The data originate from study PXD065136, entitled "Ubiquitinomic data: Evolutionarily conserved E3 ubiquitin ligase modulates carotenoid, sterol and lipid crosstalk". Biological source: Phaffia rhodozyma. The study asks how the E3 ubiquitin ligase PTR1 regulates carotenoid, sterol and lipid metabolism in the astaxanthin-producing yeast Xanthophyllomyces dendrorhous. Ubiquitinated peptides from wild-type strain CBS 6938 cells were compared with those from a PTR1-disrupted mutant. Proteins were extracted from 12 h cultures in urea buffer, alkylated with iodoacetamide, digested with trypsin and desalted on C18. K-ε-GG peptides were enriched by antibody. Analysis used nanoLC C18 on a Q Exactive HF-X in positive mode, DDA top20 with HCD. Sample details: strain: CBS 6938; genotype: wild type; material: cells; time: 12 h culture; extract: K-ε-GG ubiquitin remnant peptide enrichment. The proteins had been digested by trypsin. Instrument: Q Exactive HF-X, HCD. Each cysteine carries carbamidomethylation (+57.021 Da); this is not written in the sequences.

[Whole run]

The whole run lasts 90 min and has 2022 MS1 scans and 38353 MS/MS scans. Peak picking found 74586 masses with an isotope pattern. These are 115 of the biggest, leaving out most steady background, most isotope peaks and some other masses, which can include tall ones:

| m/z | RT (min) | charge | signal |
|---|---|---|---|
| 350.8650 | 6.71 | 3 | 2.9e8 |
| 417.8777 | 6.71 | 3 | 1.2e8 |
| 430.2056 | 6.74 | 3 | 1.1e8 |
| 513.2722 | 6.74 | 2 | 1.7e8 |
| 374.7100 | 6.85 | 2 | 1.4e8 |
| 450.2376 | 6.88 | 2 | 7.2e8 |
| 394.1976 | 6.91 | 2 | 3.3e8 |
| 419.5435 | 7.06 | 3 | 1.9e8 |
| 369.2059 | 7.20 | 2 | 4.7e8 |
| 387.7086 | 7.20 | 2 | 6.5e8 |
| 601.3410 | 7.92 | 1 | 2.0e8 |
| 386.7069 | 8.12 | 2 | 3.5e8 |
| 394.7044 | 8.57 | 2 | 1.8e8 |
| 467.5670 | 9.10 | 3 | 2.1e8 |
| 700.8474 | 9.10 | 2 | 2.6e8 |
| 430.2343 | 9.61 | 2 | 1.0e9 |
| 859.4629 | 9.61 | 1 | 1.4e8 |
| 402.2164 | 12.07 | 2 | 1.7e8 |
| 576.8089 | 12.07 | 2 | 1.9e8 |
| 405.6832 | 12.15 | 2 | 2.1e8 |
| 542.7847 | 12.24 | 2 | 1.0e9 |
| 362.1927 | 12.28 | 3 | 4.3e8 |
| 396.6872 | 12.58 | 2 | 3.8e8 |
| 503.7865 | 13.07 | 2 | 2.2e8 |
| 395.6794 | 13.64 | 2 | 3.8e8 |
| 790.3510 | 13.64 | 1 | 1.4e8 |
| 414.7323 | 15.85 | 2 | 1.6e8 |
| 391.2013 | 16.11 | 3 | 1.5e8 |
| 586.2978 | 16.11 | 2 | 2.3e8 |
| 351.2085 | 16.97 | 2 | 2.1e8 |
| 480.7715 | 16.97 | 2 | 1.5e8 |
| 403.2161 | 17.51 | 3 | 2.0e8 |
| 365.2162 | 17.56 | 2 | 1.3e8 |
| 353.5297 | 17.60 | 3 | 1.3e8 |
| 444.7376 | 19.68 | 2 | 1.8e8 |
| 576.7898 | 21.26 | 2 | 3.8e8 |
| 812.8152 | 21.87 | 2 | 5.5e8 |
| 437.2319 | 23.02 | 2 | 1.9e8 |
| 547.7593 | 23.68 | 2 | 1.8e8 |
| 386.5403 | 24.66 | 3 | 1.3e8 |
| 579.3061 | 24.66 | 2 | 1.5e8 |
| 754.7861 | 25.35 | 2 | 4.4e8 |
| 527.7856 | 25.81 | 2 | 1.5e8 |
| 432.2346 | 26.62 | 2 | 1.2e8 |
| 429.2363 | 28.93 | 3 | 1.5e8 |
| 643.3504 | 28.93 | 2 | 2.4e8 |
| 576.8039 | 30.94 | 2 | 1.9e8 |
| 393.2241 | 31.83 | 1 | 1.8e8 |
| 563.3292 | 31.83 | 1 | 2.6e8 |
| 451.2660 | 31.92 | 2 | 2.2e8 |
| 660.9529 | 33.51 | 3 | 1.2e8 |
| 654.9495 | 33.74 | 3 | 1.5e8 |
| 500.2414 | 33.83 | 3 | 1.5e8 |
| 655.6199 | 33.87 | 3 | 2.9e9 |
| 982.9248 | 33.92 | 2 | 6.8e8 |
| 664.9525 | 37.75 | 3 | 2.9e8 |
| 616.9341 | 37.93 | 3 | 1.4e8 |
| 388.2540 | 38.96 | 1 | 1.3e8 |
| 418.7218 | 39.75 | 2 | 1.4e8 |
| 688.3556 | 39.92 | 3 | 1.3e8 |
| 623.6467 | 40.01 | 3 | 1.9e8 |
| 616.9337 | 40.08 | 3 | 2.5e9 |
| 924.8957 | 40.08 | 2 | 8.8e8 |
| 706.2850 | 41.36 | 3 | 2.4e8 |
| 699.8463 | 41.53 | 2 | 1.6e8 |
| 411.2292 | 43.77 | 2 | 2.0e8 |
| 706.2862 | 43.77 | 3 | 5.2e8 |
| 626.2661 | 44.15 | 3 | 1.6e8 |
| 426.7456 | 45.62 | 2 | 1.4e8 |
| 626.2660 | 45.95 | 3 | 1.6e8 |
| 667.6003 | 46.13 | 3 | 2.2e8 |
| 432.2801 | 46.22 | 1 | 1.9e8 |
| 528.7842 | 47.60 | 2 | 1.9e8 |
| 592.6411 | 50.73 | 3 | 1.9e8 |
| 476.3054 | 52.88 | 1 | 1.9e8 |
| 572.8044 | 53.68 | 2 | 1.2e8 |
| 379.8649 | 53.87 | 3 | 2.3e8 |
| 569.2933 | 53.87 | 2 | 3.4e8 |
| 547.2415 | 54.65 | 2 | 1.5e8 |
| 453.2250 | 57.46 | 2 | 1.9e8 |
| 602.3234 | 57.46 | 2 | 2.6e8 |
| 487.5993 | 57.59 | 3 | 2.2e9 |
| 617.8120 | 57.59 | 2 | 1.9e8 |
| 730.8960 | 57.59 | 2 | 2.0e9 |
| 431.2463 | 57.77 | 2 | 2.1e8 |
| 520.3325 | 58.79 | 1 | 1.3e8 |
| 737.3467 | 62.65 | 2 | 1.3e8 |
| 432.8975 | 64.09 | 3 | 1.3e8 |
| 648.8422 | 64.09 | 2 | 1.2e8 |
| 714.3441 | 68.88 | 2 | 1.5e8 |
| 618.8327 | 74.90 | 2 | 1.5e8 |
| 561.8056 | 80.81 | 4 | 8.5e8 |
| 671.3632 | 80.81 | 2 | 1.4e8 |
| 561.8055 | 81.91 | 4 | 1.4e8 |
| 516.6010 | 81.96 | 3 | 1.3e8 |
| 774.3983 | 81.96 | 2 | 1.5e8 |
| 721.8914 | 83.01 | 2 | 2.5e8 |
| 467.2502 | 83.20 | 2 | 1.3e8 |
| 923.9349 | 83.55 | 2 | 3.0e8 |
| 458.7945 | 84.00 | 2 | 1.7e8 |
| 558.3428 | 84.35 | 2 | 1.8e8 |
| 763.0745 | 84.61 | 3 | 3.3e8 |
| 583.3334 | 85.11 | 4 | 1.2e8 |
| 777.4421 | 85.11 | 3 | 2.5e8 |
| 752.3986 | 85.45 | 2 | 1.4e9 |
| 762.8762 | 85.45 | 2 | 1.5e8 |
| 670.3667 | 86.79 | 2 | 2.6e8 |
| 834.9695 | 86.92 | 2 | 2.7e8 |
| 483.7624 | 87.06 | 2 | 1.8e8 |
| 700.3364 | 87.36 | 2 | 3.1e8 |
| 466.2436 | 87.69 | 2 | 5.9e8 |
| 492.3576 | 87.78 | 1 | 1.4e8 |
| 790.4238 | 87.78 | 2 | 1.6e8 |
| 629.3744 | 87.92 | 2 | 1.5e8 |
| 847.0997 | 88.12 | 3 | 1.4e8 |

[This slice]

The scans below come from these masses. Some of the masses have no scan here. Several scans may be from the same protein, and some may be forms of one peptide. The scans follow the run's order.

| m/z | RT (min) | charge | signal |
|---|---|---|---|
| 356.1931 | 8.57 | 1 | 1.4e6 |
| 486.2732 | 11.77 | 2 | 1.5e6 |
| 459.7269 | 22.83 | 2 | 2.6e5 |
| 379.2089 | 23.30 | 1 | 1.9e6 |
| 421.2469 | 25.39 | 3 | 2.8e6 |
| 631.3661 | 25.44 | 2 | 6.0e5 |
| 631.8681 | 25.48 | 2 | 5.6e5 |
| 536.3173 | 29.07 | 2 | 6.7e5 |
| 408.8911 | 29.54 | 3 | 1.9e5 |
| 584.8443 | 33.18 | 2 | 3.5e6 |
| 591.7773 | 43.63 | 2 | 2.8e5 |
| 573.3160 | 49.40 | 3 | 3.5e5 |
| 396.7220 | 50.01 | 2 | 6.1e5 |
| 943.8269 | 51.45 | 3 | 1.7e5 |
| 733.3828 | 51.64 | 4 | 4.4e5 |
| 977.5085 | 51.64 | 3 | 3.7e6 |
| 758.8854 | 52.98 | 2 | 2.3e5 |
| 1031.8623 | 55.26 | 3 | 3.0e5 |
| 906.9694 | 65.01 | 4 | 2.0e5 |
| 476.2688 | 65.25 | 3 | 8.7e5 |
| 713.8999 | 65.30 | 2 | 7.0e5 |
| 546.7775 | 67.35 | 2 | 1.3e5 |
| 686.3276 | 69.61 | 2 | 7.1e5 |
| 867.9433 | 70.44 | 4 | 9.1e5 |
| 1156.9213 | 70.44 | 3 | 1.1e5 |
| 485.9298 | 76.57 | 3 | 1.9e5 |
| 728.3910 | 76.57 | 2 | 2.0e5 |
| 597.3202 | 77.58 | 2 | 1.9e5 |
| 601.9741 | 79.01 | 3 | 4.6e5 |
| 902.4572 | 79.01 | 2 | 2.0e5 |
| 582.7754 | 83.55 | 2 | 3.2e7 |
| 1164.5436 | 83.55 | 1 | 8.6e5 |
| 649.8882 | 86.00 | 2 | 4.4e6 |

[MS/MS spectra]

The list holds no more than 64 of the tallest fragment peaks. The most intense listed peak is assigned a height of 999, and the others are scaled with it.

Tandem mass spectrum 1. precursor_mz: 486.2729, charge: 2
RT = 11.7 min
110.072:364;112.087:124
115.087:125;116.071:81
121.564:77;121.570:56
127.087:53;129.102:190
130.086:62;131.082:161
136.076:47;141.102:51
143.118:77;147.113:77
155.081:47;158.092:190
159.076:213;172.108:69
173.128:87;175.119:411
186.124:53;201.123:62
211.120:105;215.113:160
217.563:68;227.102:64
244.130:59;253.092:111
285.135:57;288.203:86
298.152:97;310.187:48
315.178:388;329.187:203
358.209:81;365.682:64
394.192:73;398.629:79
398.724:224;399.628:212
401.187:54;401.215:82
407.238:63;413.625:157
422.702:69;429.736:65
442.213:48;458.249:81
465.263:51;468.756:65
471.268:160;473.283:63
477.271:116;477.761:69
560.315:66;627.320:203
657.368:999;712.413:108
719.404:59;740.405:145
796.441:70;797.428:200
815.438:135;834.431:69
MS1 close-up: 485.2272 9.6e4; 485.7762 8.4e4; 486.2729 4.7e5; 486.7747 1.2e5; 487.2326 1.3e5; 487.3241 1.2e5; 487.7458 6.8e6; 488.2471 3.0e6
Assignment: SARPSAGLGR
Conf.: very strong, 99%
From: Sly1 vesicle trafficking sec1-like protein (A0A0F7SEC2, Phaffia rhodozyma)
Identified fragments: 175.119 y1, 473.283 y5, 560.315 y6, 657.368 y7, 329.187 y7 2+, 407.238 y8 2+, 159.076 b2, 315.178 b3, 627.320 b7, 740.405 b8, 797.428 b9, 158.092 y1-NH3, 215.113 y2-NH3, 796.441 y8-NH3, 398.724 y8-NH3 2+, 298.152 b3-NH3, 131.082 a2, 712.413 a8, 477.271 precursor-H2O 2+, 477.761 precursor-NH3 2+, 112.087 immonium R-NH3

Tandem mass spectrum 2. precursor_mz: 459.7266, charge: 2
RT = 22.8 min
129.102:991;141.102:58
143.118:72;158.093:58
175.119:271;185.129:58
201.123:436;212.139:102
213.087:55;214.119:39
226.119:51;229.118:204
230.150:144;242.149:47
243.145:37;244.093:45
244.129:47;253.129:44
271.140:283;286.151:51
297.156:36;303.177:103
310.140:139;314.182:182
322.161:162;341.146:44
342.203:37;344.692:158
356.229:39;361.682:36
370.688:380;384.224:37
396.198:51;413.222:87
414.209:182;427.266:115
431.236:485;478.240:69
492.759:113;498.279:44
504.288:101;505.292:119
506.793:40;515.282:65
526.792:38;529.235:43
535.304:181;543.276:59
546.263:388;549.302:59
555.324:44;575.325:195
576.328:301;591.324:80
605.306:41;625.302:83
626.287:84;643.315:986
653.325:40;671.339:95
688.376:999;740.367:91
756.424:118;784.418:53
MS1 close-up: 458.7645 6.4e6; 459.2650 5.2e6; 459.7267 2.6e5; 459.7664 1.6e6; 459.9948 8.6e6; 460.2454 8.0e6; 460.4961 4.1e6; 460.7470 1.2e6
Assignment: GNAAEMVAR
Conf.: weak, 55%
Other candidates: KDQAGEGGR via the M+1 peak (very weak, 5%)
From: Sly1 vesicle trafficking sec1-like protein (A0A0F7SEC2, Phaffia rhodozyma), if the peptide is right
Identified fragments for the first candidate: 175.119 y1, 605.306 y5, 158.093 y1-NH3

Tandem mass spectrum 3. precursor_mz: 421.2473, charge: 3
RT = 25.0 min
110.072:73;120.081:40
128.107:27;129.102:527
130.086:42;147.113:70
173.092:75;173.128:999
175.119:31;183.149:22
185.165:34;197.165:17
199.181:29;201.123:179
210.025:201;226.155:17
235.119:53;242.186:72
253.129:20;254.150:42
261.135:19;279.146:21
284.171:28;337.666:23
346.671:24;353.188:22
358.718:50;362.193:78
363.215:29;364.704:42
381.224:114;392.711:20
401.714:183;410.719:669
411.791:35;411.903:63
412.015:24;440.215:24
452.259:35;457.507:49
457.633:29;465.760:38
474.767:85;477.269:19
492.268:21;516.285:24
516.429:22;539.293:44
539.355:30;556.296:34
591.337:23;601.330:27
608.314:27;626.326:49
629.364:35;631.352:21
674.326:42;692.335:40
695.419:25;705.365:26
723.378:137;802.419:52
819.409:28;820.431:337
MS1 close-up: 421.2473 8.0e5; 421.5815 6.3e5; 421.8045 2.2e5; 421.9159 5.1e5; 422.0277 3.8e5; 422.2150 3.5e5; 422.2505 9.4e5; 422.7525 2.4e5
Assignment: SLIKPPSSAPHK
Conf.: very strong, 99%
From: ornithine carbamoyltransferase (A0A0F7SHH6, Phaffia rhodozyma)
Identified fragments: 147.113 y1, 284.171 y2, 381.224 y3, 452.259 y4, 539.293 y5, 626.326 y6, 723.378 y7, 362.193 y7 2+, 820.431 y8, 410.719 y8 2+, 474.767 y9 2+, 201.123 b2, 539.355 b5, 129.102 y1-H2O, 130.086 y1-NH3, 363.215 y3-H2O, 608.314 y6-H2O, 705.365 y7-H2O, 353.188 y7-H2O 2+, 802.419 y8-H2O, 401.714 y8-H2O 2+, 465.760 y9-H2O 2+, 173.128 a2, 226.155 internal KP, 235.119 internal PH, 242.186 internal IK, 440.215 internal PPSSA, 110.072 immonium H

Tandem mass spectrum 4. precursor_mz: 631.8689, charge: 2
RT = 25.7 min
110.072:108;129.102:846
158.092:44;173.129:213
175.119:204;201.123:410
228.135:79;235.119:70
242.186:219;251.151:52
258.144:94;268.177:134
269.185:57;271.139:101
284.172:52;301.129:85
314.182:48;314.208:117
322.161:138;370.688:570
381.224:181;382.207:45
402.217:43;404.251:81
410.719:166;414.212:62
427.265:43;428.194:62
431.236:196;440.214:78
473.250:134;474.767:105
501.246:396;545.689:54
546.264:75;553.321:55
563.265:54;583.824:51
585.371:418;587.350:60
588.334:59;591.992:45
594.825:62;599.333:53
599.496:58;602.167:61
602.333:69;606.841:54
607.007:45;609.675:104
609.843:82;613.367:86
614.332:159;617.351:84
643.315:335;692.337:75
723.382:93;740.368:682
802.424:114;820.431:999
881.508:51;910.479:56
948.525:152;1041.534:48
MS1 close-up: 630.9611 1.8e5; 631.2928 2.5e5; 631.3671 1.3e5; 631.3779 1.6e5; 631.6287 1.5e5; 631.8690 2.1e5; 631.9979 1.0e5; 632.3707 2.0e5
Assignment: SLIKPPSSAPHK via the M+1 peak
Conf.: very strong, 99%
From: ornithine carbamoyltransferase (A0A0F7SHH6, Phaffia rhodozyma)
Identified fragments: 284.172 y2, 381.224 y3, 723.382 y7, 820.431 y8, 410.719 y8 2+, 948.525 y9, 474.767 y9 2+, 201.123 b2, 314.208 b3, 881.508 b9, 129.102 y1-H2O, 802.424 y8-H2O, 173.129 a2, 440.214 internal PPSSA, 110.072 immonium H

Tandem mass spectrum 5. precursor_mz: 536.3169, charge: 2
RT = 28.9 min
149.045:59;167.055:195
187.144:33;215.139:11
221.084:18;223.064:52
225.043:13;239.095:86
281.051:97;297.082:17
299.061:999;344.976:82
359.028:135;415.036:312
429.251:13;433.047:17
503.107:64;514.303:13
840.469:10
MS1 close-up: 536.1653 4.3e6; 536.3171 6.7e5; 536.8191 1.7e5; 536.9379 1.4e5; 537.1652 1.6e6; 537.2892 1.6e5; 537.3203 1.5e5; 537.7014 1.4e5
Assignment: TITLNTRPR
Conf.: weak, 60%
From: GNAT domain (A0A0F7SRM1, Phaffia rhodozyma), if the peptide is right
Identified fragments: 429.251 y7 2+, 215.139 b2, 840.469 y7-NH3, 187.144 a2

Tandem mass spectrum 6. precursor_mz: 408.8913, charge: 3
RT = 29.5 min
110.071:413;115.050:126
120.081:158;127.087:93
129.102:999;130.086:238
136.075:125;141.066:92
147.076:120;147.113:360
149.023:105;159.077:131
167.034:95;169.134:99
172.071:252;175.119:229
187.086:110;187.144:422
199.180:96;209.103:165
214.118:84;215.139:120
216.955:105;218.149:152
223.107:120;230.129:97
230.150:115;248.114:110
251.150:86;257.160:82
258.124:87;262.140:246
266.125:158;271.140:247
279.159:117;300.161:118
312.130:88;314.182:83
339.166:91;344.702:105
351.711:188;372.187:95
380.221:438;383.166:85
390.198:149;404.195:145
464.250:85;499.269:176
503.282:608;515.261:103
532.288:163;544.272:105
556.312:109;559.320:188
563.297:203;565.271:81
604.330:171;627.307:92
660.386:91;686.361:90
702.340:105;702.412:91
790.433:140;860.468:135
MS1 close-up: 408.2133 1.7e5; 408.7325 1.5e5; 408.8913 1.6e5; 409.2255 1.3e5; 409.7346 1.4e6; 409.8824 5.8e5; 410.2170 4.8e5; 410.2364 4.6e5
Assignment: VGAHAEVETLAK
Conf.: very strong, 99%
From: ornithine carbamoyltransferase (A0A0F7SHH6, Phaffia rhodozyma)
Identified fragments: 147.113 y1, 218.149 y2, 660.386 y6, 860.468 y8, 499.269 y9 2+, 563.297 y11 2+, 565.271 b6, 130.086 y1-NH3, 129.102 a2, 266.125 internal GAH, 110.071 immonium H

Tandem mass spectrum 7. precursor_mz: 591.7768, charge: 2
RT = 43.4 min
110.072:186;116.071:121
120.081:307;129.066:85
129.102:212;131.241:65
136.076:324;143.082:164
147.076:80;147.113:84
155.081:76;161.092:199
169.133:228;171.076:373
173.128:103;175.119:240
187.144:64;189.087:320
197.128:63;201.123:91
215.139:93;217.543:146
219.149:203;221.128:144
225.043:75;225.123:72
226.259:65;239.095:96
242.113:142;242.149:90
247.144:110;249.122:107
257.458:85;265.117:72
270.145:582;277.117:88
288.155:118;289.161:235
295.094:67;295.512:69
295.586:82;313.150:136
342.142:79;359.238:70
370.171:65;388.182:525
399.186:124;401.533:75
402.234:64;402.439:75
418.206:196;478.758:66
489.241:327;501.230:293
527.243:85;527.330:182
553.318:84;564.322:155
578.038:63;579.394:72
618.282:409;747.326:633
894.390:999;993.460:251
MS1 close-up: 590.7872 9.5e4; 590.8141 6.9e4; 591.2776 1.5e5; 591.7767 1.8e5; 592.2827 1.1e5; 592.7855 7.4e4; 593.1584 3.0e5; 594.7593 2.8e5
Assignment: STVFEEAENR via the M+1 peak
Conf.: very strong, 99%
From: ornithine carbamoyltransferase (A0A0F7SHH6, Phaffia rhodozyma)
Identified fragments: 175.119 y1, 289.161 y2, 418.206 y3, 489.241 y4, 618.282 y5, 747.326 y6, 894.390 y7, 993.460 y8, 189.087 b2, 288.155 b3, 171.076 b2-H2O, 270.145 b3-H2O, 161.092 a2, 173.128 internal TV-CO, 201.123 internal TV, 219.149 internal VF-CO, 247.144 internal VF, 249.122 internal FE-CO, 277.117 internal FE, 120.081 immonium F

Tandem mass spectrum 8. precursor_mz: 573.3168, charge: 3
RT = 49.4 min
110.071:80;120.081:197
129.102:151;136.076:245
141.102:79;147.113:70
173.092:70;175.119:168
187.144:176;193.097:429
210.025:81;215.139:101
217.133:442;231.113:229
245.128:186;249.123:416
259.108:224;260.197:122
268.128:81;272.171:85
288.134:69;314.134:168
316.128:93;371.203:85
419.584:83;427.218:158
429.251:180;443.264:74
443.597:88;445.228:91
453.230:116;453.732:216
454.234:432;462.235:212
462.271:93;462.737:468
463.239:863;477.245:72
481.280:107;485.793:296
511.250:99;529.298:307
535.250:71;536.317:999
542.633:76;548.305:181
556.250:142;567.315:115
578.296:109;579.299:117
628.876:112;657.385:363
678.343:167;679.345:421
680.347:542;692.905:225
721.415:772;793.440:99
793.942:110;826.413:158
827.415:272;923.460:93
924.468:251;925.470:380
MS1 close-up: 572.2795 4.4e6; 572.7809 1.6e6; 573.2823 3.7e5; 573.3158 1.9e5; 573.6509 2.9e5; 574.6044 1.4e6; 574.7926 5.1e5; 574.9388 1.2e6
Assignment: EFGAK(gg)TITLNTRPR
Conf.: very strong, 99%
From: GNAT domain (A0A0F7SRM1, Phaffia rhodozyma)
Identified fragments: 175.119 y1, 272.171 y2, 429.251 y7 2+, 485.793 y8 2+, 536.317 y9 2+, 657.385 y10 2+, 692.905 y11 2+, 462.271 y11 3+, 721.415 y12 2+, 481.280 y12 3+, 259.108 b2-H2O, 316.128 b3-H2O, 249.123 a2, 567.315 precursor-H2O 3+, 371.203 internal GAK(gg), 120.081 immonium F

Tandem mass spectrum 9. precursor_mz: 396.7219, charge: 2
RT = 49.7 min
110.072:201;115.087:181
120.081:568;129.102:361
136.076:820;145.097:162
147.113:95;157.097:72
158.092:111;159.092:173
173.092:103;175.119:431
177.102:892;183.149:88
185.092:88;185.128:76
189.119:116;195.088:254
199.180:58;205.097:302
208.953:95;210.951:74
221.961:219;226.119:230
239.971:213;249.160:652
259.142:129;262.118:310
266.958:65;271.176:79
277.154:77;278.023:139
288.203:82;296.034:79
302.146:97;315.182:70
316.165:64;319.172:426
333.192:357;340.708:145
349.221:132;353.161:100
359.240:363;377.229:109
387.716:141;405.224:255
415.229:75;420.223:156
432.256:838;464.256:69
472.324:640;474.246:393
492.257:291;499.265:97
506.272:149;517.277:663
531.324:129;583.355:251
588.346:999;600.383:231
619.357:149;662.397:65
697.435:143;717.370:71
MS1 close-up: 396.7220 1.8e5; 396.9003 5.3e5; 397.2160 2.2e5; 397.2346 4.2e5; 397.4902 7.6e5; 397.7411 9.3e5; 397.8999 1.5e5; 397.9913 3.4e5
Assignment: GFGVLGSR
Conf.: strong, 95%
From: Sly1 vesicle trafficking sec1-like protein (A0A0F7SEC2, Phaffia rhodozyma)
Identified fragments: 175.119 y1, 319.172 y3, 432.256 y4, 531.324 y5, 588.346 y6, 205.097 b2, 262.118 b3, 158.092 y1-NH3, 302.146 y3-NH3, 415.229 y4-NH3, 177.102 a2, 387.716 precursor-H2O 2+, 120.081 immonium F

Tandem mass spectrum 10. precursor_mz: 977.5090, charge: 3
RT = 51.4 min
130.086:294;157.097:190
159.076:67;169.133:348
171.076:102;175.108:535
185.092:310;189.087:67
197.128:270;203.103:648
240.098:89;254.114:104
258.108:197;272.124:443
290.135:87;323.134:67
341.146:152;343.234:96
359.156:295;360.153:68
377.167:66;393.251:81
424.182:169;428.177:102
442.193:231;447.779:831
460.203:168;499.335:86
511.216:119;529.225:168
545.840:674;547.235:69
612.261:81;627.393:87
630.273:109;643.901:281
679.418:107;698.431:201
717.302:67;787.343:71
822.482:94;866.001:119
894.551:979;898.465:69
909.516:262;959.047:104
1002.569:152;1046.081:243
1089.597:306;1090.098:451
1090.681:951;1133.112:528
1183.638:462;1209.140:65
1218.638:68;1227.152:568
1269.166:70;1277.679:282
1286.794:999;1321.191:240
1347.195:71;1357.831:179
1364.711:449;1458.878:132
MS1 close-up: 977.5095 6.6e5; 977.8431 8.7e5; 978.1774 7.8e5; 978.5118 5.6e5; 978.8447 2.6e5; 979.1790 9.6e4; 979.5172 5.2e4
Assignment: TTSSTSTSSSSVSSGQTAPVPVPVAQRPVK
Conf.: very strong, 99%
From: ornithine carbamoyltransferase (A0A0F7SHH6, Phaffia rhodozyma)
Identified fragments: 343.234 y3, 499.335 y4, 627.393 y5, 698.431 y6, 894.551 y8, 447.779 y8 2+, 1090.681 y10, 545.840 y10 2+, 1286.794 y12, 643.901 y12 2+, 1357.831 y13, 679.418 y13 2+, 1458.878 y14, 822.482 y16 2+, 866.001 y17 2+, 909.516 y18 2+, 959.047 y19 2+, 1002.569 y20 2+, 1046.081 y21 2+, 1089.597 y22 2+, 1133.112 y23 2+, 1183.638 y24 2+, 1227.152 y25 2+, 1277.679 y26 2+, 1321.191 y27 2+, 1364.711 y28 2+, 203.103 b2, 290.135 b3, 377.167 b4, 130.086 y1-NH3, 1218.638 y25-NH3 2+, 1269.166 y26-NH3 2+, 185.092 b2-H2O, 272.124 b3-H2O, 359.156 b4-H2O, 460.203 b5-H2O, 547.235 b6-H2O, 175.108 a2, 169.133 internal PV-CO, 171.076 internal TS-H2O, 189.087 internal TS, 197.128 internal PV, 360.153 internal SSGQ, 393.251 internal PVPV, 1090.098 y22 2+ iso1

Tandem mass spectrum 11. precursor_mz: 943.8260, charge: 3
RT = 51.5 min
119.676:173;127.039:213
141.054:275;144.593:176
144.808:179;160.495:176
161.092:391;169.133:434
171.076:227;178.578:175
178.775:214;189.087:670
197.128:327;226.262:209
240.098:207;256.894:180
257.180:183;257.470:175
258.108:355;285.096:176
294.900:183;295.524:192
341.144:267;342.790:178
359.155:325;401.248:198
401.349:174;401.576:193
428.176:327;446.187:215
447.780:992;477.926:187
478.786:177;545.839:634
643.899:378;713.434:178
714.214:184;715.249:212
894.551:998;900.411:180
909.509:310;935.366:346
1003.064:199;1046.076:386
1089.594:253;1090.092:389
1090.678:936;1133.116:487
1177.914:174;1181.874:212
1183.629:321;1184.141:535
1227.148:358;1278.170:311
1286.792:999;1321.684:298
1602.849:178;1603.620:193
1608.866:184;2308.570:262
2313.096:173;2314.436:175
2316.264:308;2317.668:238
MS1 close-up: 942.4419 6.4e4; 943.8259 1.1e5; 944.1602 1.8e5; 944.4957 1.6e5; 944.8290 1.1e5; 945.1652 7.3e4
Against scan 10, the neutral mass is about 101.05 Da lighter. Recurring here: scan 10's y12, y12 2+, y18 2+, y21 2+, y22 2+, y23 2+, y24 2+ and y25 2+. Moved by the same mass: that scan's b3 to 189.087 (b2 here).
Assignment: TSSTSTSSSSVSSGQTAPVPVPVAQRPVK
Conf.: strong, 90%
From: ornithine carbamoyltransferase (A0A0F7SHH6, Phaffia rhodozyma)
Identified fragments: 894.551 y8, 447.780 y8 2+, 1090.678 y10, 545.839 y10 2+, 1286.792 y12, 643.899 y12 2+, 909.509 y18 2+, 1046.076 y21 2+, 1089.594 y22 2+, 1133.116 y23 2+, 1183.629 y24 2+, 1227.148 y25 2+, 189.087 b2, 171.076 b2-H2O, 258.108 b3-H2O, 359.155 b4-H2O, 446.187 b5-H2O, 2313.096 b25-H2O, 161.092 a2, 169.133 internal PV-CO, 197.128 internal PV, 1090.092 y22 2+ iso1, 1184.141 y24 2+ iso1

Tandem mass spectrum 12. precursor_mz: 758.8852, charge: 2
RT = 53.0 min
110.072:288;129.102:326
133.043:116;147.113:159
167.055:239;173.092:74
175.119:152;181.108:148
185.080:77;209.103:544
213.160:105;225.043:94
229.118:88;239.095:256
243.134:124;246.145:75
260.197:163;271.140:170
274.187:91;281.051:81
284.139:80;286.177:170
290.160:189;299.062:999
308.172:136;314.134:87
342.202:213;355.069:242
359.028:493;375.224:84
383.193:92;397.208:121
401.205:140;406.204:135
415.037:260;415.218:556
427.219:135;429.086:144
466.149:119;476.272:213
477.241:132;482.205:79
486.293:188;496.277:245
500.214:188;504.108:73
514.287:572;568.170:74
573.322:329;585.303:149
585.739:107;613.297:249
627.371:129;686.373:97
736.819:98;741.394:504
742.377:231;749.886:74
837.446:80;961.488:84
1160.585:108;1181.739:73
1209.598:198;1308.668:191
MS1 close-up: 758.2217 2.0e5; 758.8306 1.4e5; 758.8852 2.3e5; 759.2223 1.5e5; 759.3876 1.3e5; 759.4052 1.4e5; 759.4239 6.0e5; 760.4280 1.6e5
Assignment: HAVTFTSSPEEALK
Conf.: strong, 90%
From: ornithine carbamoyltransferase (A0A0F7SHH6, Phaffia rhodozyma)
Identified fragments: 147.113 y1, 260.197 y2, 686.373 y6, 961.488 y9, 1209.598 y11, 1308.668 y12, 209.103 b2, 308.172 b3, 129.102 y1-H2O, 290.160 b3-H2O, 181.108 a2, 749.886 precursor-H2O 2+, 110.072 immonium H

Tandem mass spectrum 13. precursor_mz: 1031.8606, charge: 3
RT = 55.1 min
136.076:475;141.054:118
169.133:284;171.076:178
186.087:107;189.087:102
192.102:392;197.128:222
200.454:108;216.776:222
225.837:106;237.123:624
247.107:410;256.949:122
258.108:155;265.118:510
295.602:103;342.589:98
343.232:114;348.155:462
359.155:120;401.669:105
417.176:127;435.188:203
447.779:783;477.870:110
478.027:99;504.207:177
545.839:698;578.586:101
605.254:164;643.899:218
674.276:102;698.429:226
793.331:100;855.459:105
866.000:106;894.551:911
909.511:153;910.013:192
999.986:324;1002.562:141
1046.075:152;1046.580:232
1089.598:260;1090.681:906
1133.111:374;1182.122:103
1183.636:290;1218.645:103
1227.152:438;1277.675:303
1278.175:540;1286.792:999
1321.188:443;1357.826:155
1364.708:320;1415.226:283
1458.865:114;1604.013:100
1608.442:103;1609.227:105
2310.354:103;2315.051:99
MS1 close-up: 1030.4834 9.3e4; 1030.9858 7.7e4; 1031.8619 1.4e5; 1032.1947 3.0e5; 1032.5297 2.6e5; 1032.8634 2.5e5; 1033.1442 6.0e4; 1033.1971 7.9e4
Relative to scan 10, this peptide measures about 163.05 Da heavier. The peaks in common include that scan's y21 2+, y22 2+, y23 2+, y24 2+, y25 2+, y26 2+, y27 2+ and y28 2+.
Assignment: YTTSSTSTSSSSVSSGQTAPVPVPVAQRPVK
Conf.: very strong, 99%
From: ornithine carbamoyltransferase (A0A0F7SHH6, Phaffia rhodozyma)
Identified fragments: 343.232 y3, 698.429 y6, 894.551 y8, 447.779 y8 2+, 1090.681 y10, 545.839 y10 2+, 1286.792 y12, 643.899 y12 2+, 1357.826 y13, 1458.865 y14, 866.000 y17 2+, 909.511 y18 2+, 1002.562 y20 2+, 1046.075 y21 2+, 1089.598 y22 2+, 1133.111 y23 2+, 1183.636 y24 2+, 1227.152 y25 2+, 1277.675 y26 2+, 1321.188 y27 2+, 1364.708 y28 2+, 1415.226 y29 2+, 265.118 b2, 1218.645 y25-NH3 2+, 247.107 b2-H2O, 348.155 b3-H2O, 435.188 b4-H2O, 237.123 a2, 169.133 internal PV-CO, 171.076 internal TS-H2O, 186.087 internal GQ, 189.087 internal TS, 197.128 internal PV, 136.076 immonium Y, 910.013 y18 2+ iso1, 1046.580 y21 2+ iso1, 1278.175 y26 2+ iso1

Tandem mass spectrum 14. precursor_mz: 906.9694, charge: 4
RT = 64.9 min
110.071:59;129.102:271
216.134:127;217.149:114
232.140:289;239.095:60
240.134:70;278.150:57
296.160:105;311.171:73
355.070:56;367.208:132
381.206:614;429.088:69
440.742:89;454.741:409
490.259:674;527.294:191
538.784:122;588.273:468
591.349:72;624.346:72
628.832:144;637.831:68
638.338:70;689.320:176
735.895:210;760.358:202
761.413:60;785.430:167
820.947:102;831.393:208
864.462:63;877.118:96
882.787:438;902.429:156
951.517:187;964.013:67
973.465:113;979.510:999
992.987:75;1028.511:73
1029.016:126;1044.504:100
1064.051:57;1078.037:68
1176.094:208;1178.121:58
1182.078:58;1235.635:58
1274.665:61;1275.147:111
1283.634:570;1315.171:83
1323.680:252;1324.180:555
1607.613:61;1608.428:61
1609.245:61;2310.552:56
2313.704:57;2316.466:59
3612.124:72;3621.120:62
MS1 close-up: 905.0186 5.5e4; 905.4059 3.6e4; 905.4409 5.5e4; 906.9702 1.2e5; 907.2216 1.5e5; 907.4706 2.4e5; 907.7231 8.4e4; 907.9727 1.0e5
Assignment: RTPTAPHFAPPTPVVASQAEASKPAAAAAAATPSGDGR
Conf.: very strong, 99%
From: ornithine carbamoyltransferase (A0A0F7SHH6, Phaffia rhodozyma)
Identified fragments: 232.140 y2, 588.273 y6, 689.320 y7, 760.358 y8, 831.393 y9, 902.429 y10, 973.465 y11, 1044.504 y12, 1283.634 y15, 992.987 y22 2+, 1028.511 y23 2+, 1078.037 y24 2+, 1176.094 y26 2+, 1275.147 y28 2+, 1323.680 y29 2+, 882.787 y29 3+, 527.294 b5, 624.346 b6, 381.206 b7 2+, 454.741 b8 2+, 979.510 b9, 490.259 b9 2+, 538.784 b10 2+, 1274.665 b12, 637.831 b12 2+, 735.895 b14 2+, 785.430 b15 2+, 820.947 b16 2+, 864.462 b17 2+, 964.013 b19 2+, 1064.051 b21 2+, 1315.171 y29-NH3 2+, 628.832 b12-H2O 2+, 951.517 a9, 216.134 internal SK, 240.134 internal PAA, 278.150 internal PPT-H2O, 296.160 internal PPT, 311.171 internal PAAA, 591.349 internal PPTPVV, 110.071 immonium H, 638.338 b12 2+ iso1, 1029.016 y23 2+ iso1, 1324.180 y29 2+ iso1

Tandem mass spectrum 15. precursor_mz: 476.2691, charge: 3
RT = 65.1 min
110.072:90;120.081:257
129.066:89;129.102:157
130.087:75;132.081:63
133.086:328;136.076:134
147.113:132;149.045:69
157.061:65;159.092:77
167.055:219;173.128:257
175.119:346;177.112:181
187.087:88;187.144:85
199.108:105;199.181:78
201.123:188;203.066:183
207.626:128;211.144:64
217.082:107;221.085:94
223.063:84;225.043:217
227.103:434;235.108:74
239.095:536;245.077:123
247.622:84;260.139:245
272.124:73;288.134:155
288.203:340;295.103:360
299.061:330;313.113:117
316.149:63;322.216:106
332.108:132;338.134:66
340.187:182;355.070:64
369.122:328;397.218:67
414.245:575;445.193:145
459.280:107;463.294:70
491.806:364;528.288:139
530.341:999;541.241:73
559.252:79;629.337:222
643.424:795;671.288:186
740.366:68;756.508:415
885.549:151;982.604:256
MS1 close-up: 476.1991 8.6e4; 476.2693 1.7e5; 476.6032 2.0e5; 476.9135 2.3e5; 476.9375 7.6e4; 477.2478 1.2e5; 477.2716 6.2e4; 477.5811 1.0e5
Assignment: LSDEPELIK(gg)LR
Conf.: very strong, 99%
From: GNAT domain (A0A0F7SRM1, Phaffia rhodozyma)
Identified fragments: 175.119 y1, 288.203 y2, 530.341 y3, 643.424 y4, 322.216 y4 2+, 756.508 y5, 885.549 y6, 982.604 y7, 491.806 y7 2+, 201.123 b2, 316.149 b3, 445.193 b4, 671.288 b6, 173.128 a2, 332.108 internal SDE, 340.187 internal PEL

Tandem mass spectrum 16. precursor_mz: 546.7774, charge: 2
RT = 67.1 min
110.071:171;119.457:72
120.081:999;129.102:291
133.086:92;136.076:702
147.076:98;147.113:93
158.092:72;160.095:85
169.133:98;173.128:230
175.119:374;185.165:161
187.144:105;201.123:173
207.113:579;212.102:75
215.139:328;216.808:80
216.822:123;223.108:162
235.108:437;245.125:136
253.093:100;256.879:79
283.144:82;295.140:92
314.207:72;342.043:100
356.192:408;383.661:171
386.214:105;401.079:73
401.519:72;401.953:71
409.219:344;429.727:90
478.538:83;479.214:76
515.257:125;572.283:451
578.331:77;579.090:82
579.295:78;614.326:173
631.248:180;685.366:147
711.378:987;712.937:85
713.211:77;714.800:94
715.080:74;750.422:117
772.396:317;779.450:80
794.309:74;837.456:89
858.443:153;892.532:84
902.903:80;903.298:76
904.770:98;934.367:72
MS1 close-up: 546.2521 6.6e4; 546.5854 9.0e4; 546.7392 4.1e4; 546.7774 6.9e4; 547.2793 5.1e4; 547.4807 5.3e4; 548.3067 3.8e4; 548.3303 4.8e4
Assignment: SFFPVENPR
Conf.: very strong, 99%
From: 2-hydroxyacyl-CoA lyase (A0A0F7SU98, Phaffia rhodozyma)
Identified fragments: 175.119 y1, 386.214 y3, 515.257 y4, 614.326 y5, 711.378 y6, 356.192 y6 2+, 858.443 y7, 429.727 y7 2+, 235.108 b2, 158.092 y1-NH3, 207.113 a2, 120.081 immonium F
Further peaks fit a co-eluting peptide: SYDHQYASLYFSR (3+), giving 409.219 y3, 572.283 y4, 631.248 b5, 685.366 y5, 772.396 y6, 794.309 b6

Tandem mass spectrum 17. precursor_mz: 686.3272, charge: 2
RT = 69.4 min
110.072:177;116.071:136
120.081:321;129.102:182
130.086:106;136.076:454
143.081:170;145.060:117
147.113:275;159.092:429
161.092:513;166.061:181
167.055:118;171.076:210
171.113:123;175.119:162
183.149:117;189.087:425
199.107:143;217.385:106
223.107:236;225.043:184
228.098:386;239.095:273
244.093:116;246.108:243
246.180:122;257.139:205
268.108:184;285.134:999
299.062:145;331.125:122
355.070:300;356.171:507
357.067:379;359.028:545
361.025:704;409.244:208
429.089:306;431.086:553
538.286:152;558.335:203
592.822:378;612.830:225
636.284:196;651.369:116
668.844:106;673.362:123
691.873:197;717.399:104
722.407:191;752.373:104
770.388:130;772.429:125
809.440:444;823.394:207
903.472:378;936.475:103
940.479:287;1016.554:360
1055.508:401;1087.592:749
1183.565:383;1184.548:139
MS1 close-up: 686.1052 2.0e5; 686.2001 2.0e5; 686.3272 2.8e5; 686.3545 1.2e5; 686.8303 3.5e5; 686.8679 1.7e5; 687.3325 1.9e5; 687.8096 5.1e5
Assignment: TSGADMSALEYVK
Conf.: very strong, 99%
From: Sly1 vesicle trafficking sec1-like protein (A0A0F7SEC2, Phaffia rhodozyma)
Identified fragments: 147.113 y1, 246.180 y2, 409.244 y3, 538.286 y4, 651.369 y5, 722.407 y6, 809.440 y7, 940.479 y8, 1055.508 y9, 1183.565 y11, 189.087 b2, 246.108 b3, 129.102 y1-H2O, 130.086 y1-NH3, 171.076 b2-H2O, 228.098 b3-H2O, 161.092 a2, 244.093 internal GAD, 331.125 internal SGAD, 136.076 immonium Y

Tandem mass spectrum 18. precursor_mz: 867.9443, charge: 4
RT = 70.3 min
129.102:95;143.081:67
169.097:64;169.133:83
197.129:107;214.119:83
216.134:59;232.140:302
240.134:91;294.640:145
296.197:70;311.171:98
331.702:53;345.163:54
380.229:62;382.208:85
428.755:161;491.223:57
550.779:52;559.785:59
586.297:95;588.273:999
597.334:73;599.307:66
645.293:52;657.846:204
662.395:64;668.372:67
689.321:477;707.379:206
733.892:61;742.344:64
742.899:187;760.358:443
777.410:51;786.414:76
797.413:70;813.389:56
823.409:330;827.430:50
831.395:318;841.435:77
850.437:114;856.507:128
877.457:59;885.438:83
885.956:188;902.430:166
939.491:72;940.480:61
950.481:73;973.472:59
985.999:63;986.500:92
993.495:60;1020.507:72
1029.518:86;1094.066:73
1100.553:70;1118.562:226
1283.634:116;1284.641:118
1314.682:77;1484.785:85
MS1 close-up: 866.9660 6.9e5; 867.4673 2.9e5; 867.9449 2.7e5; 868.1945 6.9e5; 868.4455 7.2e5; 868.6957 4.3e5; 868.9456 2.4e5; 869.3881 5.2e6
Compared with scan 14, the neutral mass is about 156.10 Da lighter. Shared peaks include that scan's y2, y6, y7, y8, y9, y10, y11 and y15. Moved by the same mass, divided by the ion's charge: scan 14's b9 to 823.409 (b8 here), b12 to 1118.562 (b11 here), b12 2+ to 559.785 (b11 2+ here), b14 2+ to 657.846 (b13 2+ here), b15 2+ to 707.379 (b14 2+ here).
Assignment: TPTAPHFAPPTPVVASQAEASKPAAAAAAATPSGDGR
Conf.: very strong, 99%
From: ornithine carbamoyltransferase (A0A0F7SHH6, Phaffia rhodozyma)
Identified fragments: 232.140 y2, 491.223 y5, 588.273 y6, 294.640 y6 2+, 689.321 y7, 345.163 y7 2+, 760.358 y8, 831.395 y9, 902.430 y10, 973.472 y11, 1283.634 y15, 885.438 y20 2+, 823.409 b8, 1118.562 b11, 559.785 b11 2+, 1314.682 b13, 657.846 b13 2+, 707.379 b14 2+, 1484.785 b15, 742.899 b15 2+, 786.414 b16 2+, 850.437 b17 2+, 885.956 b18 2+, 950.481 b19 2+, 985.999 b20 2+, 1029.518 b21 2+, 742.344 y8-H2O, 813.389 y9-H2O, 1100.553 b11-H2O, 550.779 b11-H2O 2+, 599.307 b12-H2O 2+, 733.892 b15-H2O 2+, 777.410 b16-H2O 2+, 841.435 b17-H2O 2+, 1020.507 b21-H2O 2+, 143.081 internal AA, 169.097 internal AP, 169.133 internal PV-CO, 197.129 internal PV, 214.119 internal AAA, 216.134 internal SK, 240.134 internal PAA, 296.197 internal PVV, 311.171 internal PAAA, 382.208 internal PAAAA, 986.500 b20 2+ iso1, 1284.641 y15 iso1

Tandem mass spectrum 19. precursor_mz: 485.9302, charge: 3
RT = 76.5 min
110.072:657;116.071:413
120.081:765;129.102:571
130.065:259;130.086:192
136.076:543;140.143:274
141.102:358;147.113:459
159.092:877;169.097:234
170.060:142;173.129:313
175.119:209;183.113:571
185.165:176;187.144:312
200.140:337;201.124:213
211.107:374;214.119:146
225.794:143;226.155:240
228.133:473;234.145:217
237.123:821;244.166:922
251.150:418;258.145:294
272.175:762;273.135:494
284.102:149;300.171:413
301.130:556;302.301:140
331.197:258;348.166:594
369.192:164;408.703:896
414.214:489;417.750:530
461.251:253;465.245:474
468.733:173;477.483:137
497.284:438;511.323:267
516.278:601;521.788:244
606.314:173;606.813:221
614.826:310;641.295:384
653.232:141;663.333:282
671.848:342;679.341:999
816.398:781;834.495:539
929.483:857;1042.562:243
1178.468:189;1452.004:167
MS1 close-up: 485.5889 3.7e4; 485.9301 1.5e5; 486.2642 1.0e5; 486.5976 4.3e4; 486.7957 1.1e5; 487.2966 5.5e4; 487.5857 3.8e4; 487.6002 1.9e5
Assignment: LNWILHYGQSPK
Conf.: very strong, 99%
From: 2-hydroxyacyl-CoA lyase (A0A0F7SU98, Phaffia rhodozyma)
Identified fragments: 147.113 y1, 244.166 y2, 331.197 y3, 516.278 y5, 679.341 y6, 816.398 y7, 408.703 y7 2+, 929.483 y8, 465.245 y8 2+, 1042.562 y9, 521.788 y9 2+, 614.826 y10 2+, 671.848 y11 2+, 228.133 b2, 414.214 b3, 606.813 b10 2+, 129.102 y1-H2O, 130.086 y1-NH3, 226.155 y2-H2O, 606.314 y10-NH3 2+, 663.333 y11-NH3 2+, 211.107 b2-NH3, 200.140 a2, 251.150 internal LH, 272.175 internal WI-CO, 273.135 internal NW-CO, 300.171 internal WI, 301.130 internal NW, 110.072 immonium H, 136.076 immonium Y, 159.092 immonium W

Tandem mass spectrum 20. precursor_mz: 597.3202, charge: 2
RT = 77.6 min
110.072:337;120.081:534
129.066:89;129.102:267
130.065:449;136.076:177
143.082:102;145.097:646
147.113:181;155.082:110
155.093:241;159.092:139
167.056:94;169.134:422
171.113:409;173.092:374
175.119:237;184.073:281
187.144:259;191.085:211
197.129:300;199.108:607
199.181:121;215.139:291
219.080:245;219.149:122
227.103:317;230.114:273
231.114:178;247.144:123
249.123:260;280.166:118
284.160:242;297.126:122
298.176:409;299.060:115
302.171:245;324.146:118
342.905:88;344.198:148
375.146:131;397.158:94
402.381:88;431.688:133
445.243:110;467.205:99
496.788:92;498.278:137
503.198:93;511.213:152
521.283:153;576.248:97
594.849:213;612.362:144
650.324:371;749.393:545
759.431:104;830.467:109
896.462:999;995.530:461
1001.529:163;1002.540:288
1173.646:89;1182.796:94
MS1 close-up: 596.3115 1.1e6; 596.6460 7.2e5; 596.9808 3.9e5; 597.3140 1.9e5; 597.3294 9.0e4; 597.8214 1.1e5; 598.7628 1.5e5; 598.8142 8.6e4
Assignment: TPVFVEQAFR
Conf.: very strong, 99%
From: 2-hydroxyacyl-CoA lyase (A0A0F7SU98, Phaffia rhodozyma)
Identified fragments: 175.119 y1, 521.283 y4, 650.324 y5, 749.393 y6, 896.462 y7, 995.530 y8, 199.108 b2, 298.176 b3, 445.243 b4, 280.166 b3-H2O, 171.113 a2, 344.198 internal PVF, 120.081 immonium F

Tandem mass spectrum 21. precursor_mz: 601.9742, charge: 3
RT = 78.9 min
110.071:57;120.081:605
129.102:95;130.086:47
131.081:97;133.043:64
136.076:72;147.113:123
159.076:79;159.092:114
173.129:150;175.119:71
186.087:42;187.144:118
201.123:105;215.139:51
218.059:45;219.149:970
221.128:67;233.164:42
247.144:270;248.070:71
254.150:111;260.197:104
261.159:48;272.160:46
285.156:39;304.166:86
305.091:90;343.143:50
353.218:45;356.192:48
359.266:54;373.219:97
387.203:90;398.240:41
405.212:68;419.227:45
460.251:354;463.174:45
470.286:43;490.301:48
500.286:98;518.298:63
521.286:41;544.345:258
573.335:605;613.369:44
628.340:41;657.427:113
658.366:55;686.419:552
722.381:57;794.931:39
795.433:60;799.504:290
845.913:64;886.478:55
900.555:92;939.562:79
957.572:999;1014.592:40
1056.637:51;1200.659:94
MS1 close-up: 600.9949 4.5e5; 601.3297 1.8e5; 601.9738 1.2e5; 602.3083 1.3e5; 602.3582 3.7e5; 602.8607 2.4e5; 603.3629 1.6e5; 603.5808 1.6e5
Assignment: ISCGWGEDK(gg)IGQVLK
Conf.: very strong, 99%
From: GNAT domain (A0A0F7SRM1, Phaffia rhodozyma)
Identified fragments: 147.113 y1, 260.197 y2, 359.266 y3, 544.345 y5, 657.427 y6, 1014.592 y8, 1200.659 y10, 722.381 y12 2+, 845.913 y14 2+, 201.123 b2, 129.102 y1-H2O, 130.086 y1-NH3, 343.143 b3-H2O, 173.129 a2, 133.043 immonium C(cam), 159.092 immonium W

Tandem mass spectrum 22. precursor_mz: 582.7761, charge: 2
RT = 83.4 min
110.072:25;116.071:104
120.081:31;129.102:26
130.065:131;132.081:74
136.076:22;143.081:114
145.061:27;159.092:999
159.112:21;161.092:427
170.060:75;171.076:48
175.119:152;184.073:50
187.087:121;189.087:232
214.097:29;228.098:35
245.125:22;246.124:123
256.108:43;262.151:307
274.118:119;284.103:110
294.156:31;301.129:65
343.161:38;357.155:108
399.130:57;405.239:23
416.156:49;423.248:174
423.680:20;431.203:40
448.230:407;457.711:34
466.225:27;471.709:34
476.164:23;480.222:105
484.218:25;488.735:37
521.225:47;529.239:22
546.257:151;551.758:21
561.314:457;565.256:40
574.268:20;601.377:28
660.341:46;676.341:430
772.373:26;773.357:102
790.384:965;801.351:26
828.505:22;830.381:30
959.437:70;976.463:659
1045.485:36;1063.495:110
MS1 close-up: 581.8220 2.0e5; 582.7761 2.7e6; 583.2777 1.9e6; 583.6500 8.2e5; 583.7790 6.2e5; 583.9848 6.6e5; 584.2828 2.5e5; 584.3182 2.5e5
Assignment: TSWNDLWSR
Conf.: very strong, 99%
From: ornithine carbamoyltransferase (A0A0F7SHH6, Phaffia rhodozyma)
Identified fragments: 175.119 y1, 262.151 y2, 448.230 y3, 561.314 y4, 676.341 y5, 790.384 y6, 976.463 y7, 488.735 y7 2+, 1063.495 y8, 189.087 b2, 245.125 y2-NH3, 431.203 y3-NH3, 772.373 y6-H2O, 773.357 y6-NH3, 959.437 y7-NH3, 480.222 y7-NH3 2+, 1045.485 y8-H2O, 171.076 b2-H2O, 357.155 b3-H2O, 161.092 a2, 246.124 internal SW-CO, 256.108 internal SW-H2O, 274.118 internal SW, 301.129 internal WN, 343.161 internal NDL, 416.156 internal WND, 529.239 internal WNDL, 159.092 immonium W

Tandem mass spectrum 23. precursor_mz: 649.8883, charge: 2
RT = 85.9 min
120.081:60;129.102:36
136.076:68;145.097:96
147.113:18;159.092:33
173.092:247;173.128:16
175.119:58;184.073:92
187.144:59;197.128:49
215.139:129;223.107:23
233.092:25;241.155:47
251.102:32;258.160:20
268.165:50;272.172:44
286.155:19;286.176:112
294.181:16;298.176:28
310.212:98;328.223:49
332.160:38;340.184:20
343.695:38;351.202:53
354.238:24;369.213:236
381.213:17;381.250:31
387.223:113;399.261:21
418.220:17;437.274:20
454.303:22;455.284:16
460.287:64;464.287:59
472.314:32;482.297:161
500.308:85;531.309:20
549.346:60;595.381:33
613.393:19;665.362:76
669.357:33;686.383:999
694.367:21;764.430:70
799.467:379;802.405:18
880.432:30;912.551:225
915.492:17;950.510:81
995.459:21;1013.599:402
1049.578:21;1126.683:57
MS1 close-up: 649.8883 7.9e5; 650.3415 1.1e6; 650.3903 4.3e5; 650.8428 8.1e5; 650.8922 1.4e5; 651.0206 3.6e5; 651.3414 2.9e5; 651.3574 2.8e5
Assignment: TAITLLPELTAR
Conf.: very strong, 99%
From: Sly1 vesicle trafficking sec1-like protein (A0A0F7SEC2, Phaffia rhodozyma)
Identified fragments: 175.119 y1, 460.287 y4, 686.383 y6, 343.695 y6 2+, 799.467 y7, 912.551 y8, 1013.599 y9, 1126.683 y10, 173.092 b2, 286.176 b3, 387.223 b4, 500.308 b5, 613.393 b6, 669.357 y6-NH3, 268.165 b3-H2O, 369.213 b4-H2O, 482.297 b5-H2O, 595.381 b6-H2O, 145.097 a2, 472.314 a5, 187.144 internal IT-CO, 197.128 internal IT-H2O, 215.139 internal IT, 310.212 internal ITL-H2O, 328.223 internal ITL, 340.184 internal LPE, 399.261 internal AITL
Further peaks fit a co-eluting peptide: YSVWVGNLSFK (2+), giving 147.113 y1, 251.102 b2, 294.181 y2, 381.213 y3, 665.362 y6, 764.430 y7, 950.510 y8, 1049.578 y9

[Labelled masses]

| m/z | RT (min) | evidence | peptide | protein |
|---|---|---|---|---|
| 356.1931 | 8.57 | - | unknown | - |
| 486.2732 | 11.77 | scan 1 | SARPSAGLGR | Sly1 vesicle trafficking sec1-like protein (A0A0F7SEC2) |
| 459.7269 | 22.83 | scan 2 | GNAAEMVAR (uncertain) | Sly1 vesicle trafficking sec1-like protein (A0A0F7SEC2), if the peptide is right |
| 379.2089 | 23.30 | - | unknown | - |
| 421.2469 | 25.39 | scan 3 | SLIKPPSSAPHK | ornithine carbamoyltransferase (A0A0F7SHH6) |
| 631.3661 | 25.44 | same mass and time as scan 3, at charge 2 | SLIKPPSSAPHK | ornithine carbamoyltransferase (A0A0F7SHH6) |
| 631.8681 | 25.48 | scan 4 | SLIKPPSSAPHK via the M+1 peak | ornithine carbamoyltransferase (A0A0F7SHH6) |
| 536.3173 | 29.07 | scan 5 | TITLNTRPR (uncertain) | GNAT domain (A0A0F7SRM1), if the peptide is right |
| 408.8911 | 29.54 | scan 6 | VGAHAEVETLAK | ornithine carbamoyltransferase (A0A0F7SHH6) |
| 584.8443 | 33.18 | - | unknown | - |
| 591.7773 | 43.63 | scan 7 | STVFEEAENR via the M+1 peak | ornithine carbamoyltransferase (A0A0F7SHH6) |
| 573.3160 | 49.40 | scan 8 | EFGAK(gg)TITLNTRPR | GNAT domain (A0A0F7SRM1) |
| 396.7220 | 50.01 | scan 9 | GFGVLGSR | Sly1 vesicle trafficking sec1-like protein (A0A0F7SEC2) |
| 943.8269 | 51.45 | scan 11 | TSSTSTSSSSVSSGQTAPVPVPVAQRPVK | ornithine carbamoyltransferase (A0A0F7SHH6) |
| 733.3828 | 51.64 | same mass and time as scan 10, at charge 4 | TTSSTSTSSSSVSSGQTAPVPVPVAQRPVK | ornithine carbamoyltransferase (A0A0F7SHH6) |
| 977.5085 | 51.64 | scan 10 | TTSSTSTSSSSVSSGQTAPVPVPVAQRPVK | ornithine carbamoyltransferase (A0A0F7SHH6) |
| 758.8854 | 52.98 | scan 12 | HAVTFTSSPEEALK | ornithine carbamoyltransferase (A0A0F7SHH6) |
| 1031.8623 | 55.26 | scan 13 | YTTSSTSTSSSSVSSGQTAPVPVPVAQRPVK | ornithine carbamoyltransferase (A0A0F7SHH6) |
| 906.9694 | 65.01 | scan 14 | RTPTAPHFAPPTPVVASQAEASKPAAAAAAATPSGDGR | ornithine carbamoyltransferase (A0A0F7SHH6) |
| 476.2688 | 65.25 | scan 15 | LSDEPELIK(gg)LR | GNAT domain (A0A0F7SRM1) |
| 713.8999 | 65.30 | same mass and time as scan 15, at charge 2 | LSDEPELIK(gg)LR | GNAT domain (A0A0F7SRM1) |
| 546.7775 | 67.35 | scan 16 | SFFPVENPR | 2-hydroxyacyl-CoA lyase (A0A0F7SU98) |
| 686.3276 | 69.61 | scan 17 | TSGADMSALEYVK | Sly1 vesicle trafficking sec1-like protein (A0A0F7SEC2) |
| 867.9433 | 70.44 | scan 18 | TPTAPHFAPPTPVVASQAEASKPAAAAAAATPSGDGR | ornithine carbamoyltransferase (A0A0F7SHH6) |
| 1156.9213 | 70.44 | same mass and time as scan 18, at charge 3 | TPTAPHFAPPTPVVASQAEASKPAAAAAAATPSGDGR | ornithine carbamoyltransferase (A0A0F7SHH6) |
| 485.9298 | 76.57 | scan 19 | LNWILHYGQSPK | 2-hydroxyacyl-CoA lyase (A0A0F7SU98) |
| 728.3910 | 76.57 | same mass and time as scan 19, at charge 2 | LNWILHYGQSPK | 2-hydroxyacyl-CoA lyase (A0A0F7SU98) |
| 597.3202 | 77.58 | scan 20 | TPVFVEQAFR | 2-hydroxyacyl-CoA lyase (A0A0F7SU98) |
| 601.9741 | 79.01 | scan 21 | ISCGWGEDK(gg)IGQVLK | GNAT domain (A0A0F7SRM1) |
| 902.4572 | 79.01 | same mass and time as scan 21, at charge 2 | ISCGWGEDK(gg)IGQVLK | GNAT domain (A0A0F7SRM1) |
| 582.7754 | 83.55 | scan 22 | TSWNDLWSR | ornithine carbamoyltransferase (A0A0F7SHH6) |
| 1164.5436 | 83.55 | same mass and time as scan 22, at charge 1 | TSWNDLWSR | ornithine carbamoyltransferase (A0A0F7SHH6) |
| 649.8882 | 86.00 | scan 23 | TAITLLPELTAR | Sly1 vesicle trafficking sec1-like protein (A0A0F7SEC2) |

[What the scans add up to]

- Scans 1, 9, 17 and 23: 4 peptides of Sly1 vesicle trafficking sec1-like protein (A0A0F7SEC2, Phaffia rhodozyma). These scans cover residues 403-414, 502-514, 543-550 and 616-625 of its 711 residues. Scan 2 may belong here too.
- Scans 3, 4, 6, 7, 10, 11, 12, 13, 14, 18 and 22: 10 peptides of ornithine carbamoyltransferase (A0A0F7SHH6, Phaffia rhodozyma). These scans cover residues 28-58, 83-94, 164-175, 208-245, 253-261, 332-345 and 413-422 of its 431 residues.
- Scans 8, 15 and 21: 3 peptides of GNAT domain (A0A0F7SRM1, Phaffia rhodozyma). These scans cover residues 13-38 and 111-124 of its 169 residues. Scan 5 may belong here too.
- Scans 16, 19 and 20: 3 peptides of 2-hydroxyacyl-CoA lyase (A0A0F7SU98, Phaffia rhodozyma). These scans cover residues 136-145, 272-283 and 404-412 of its 580 residues.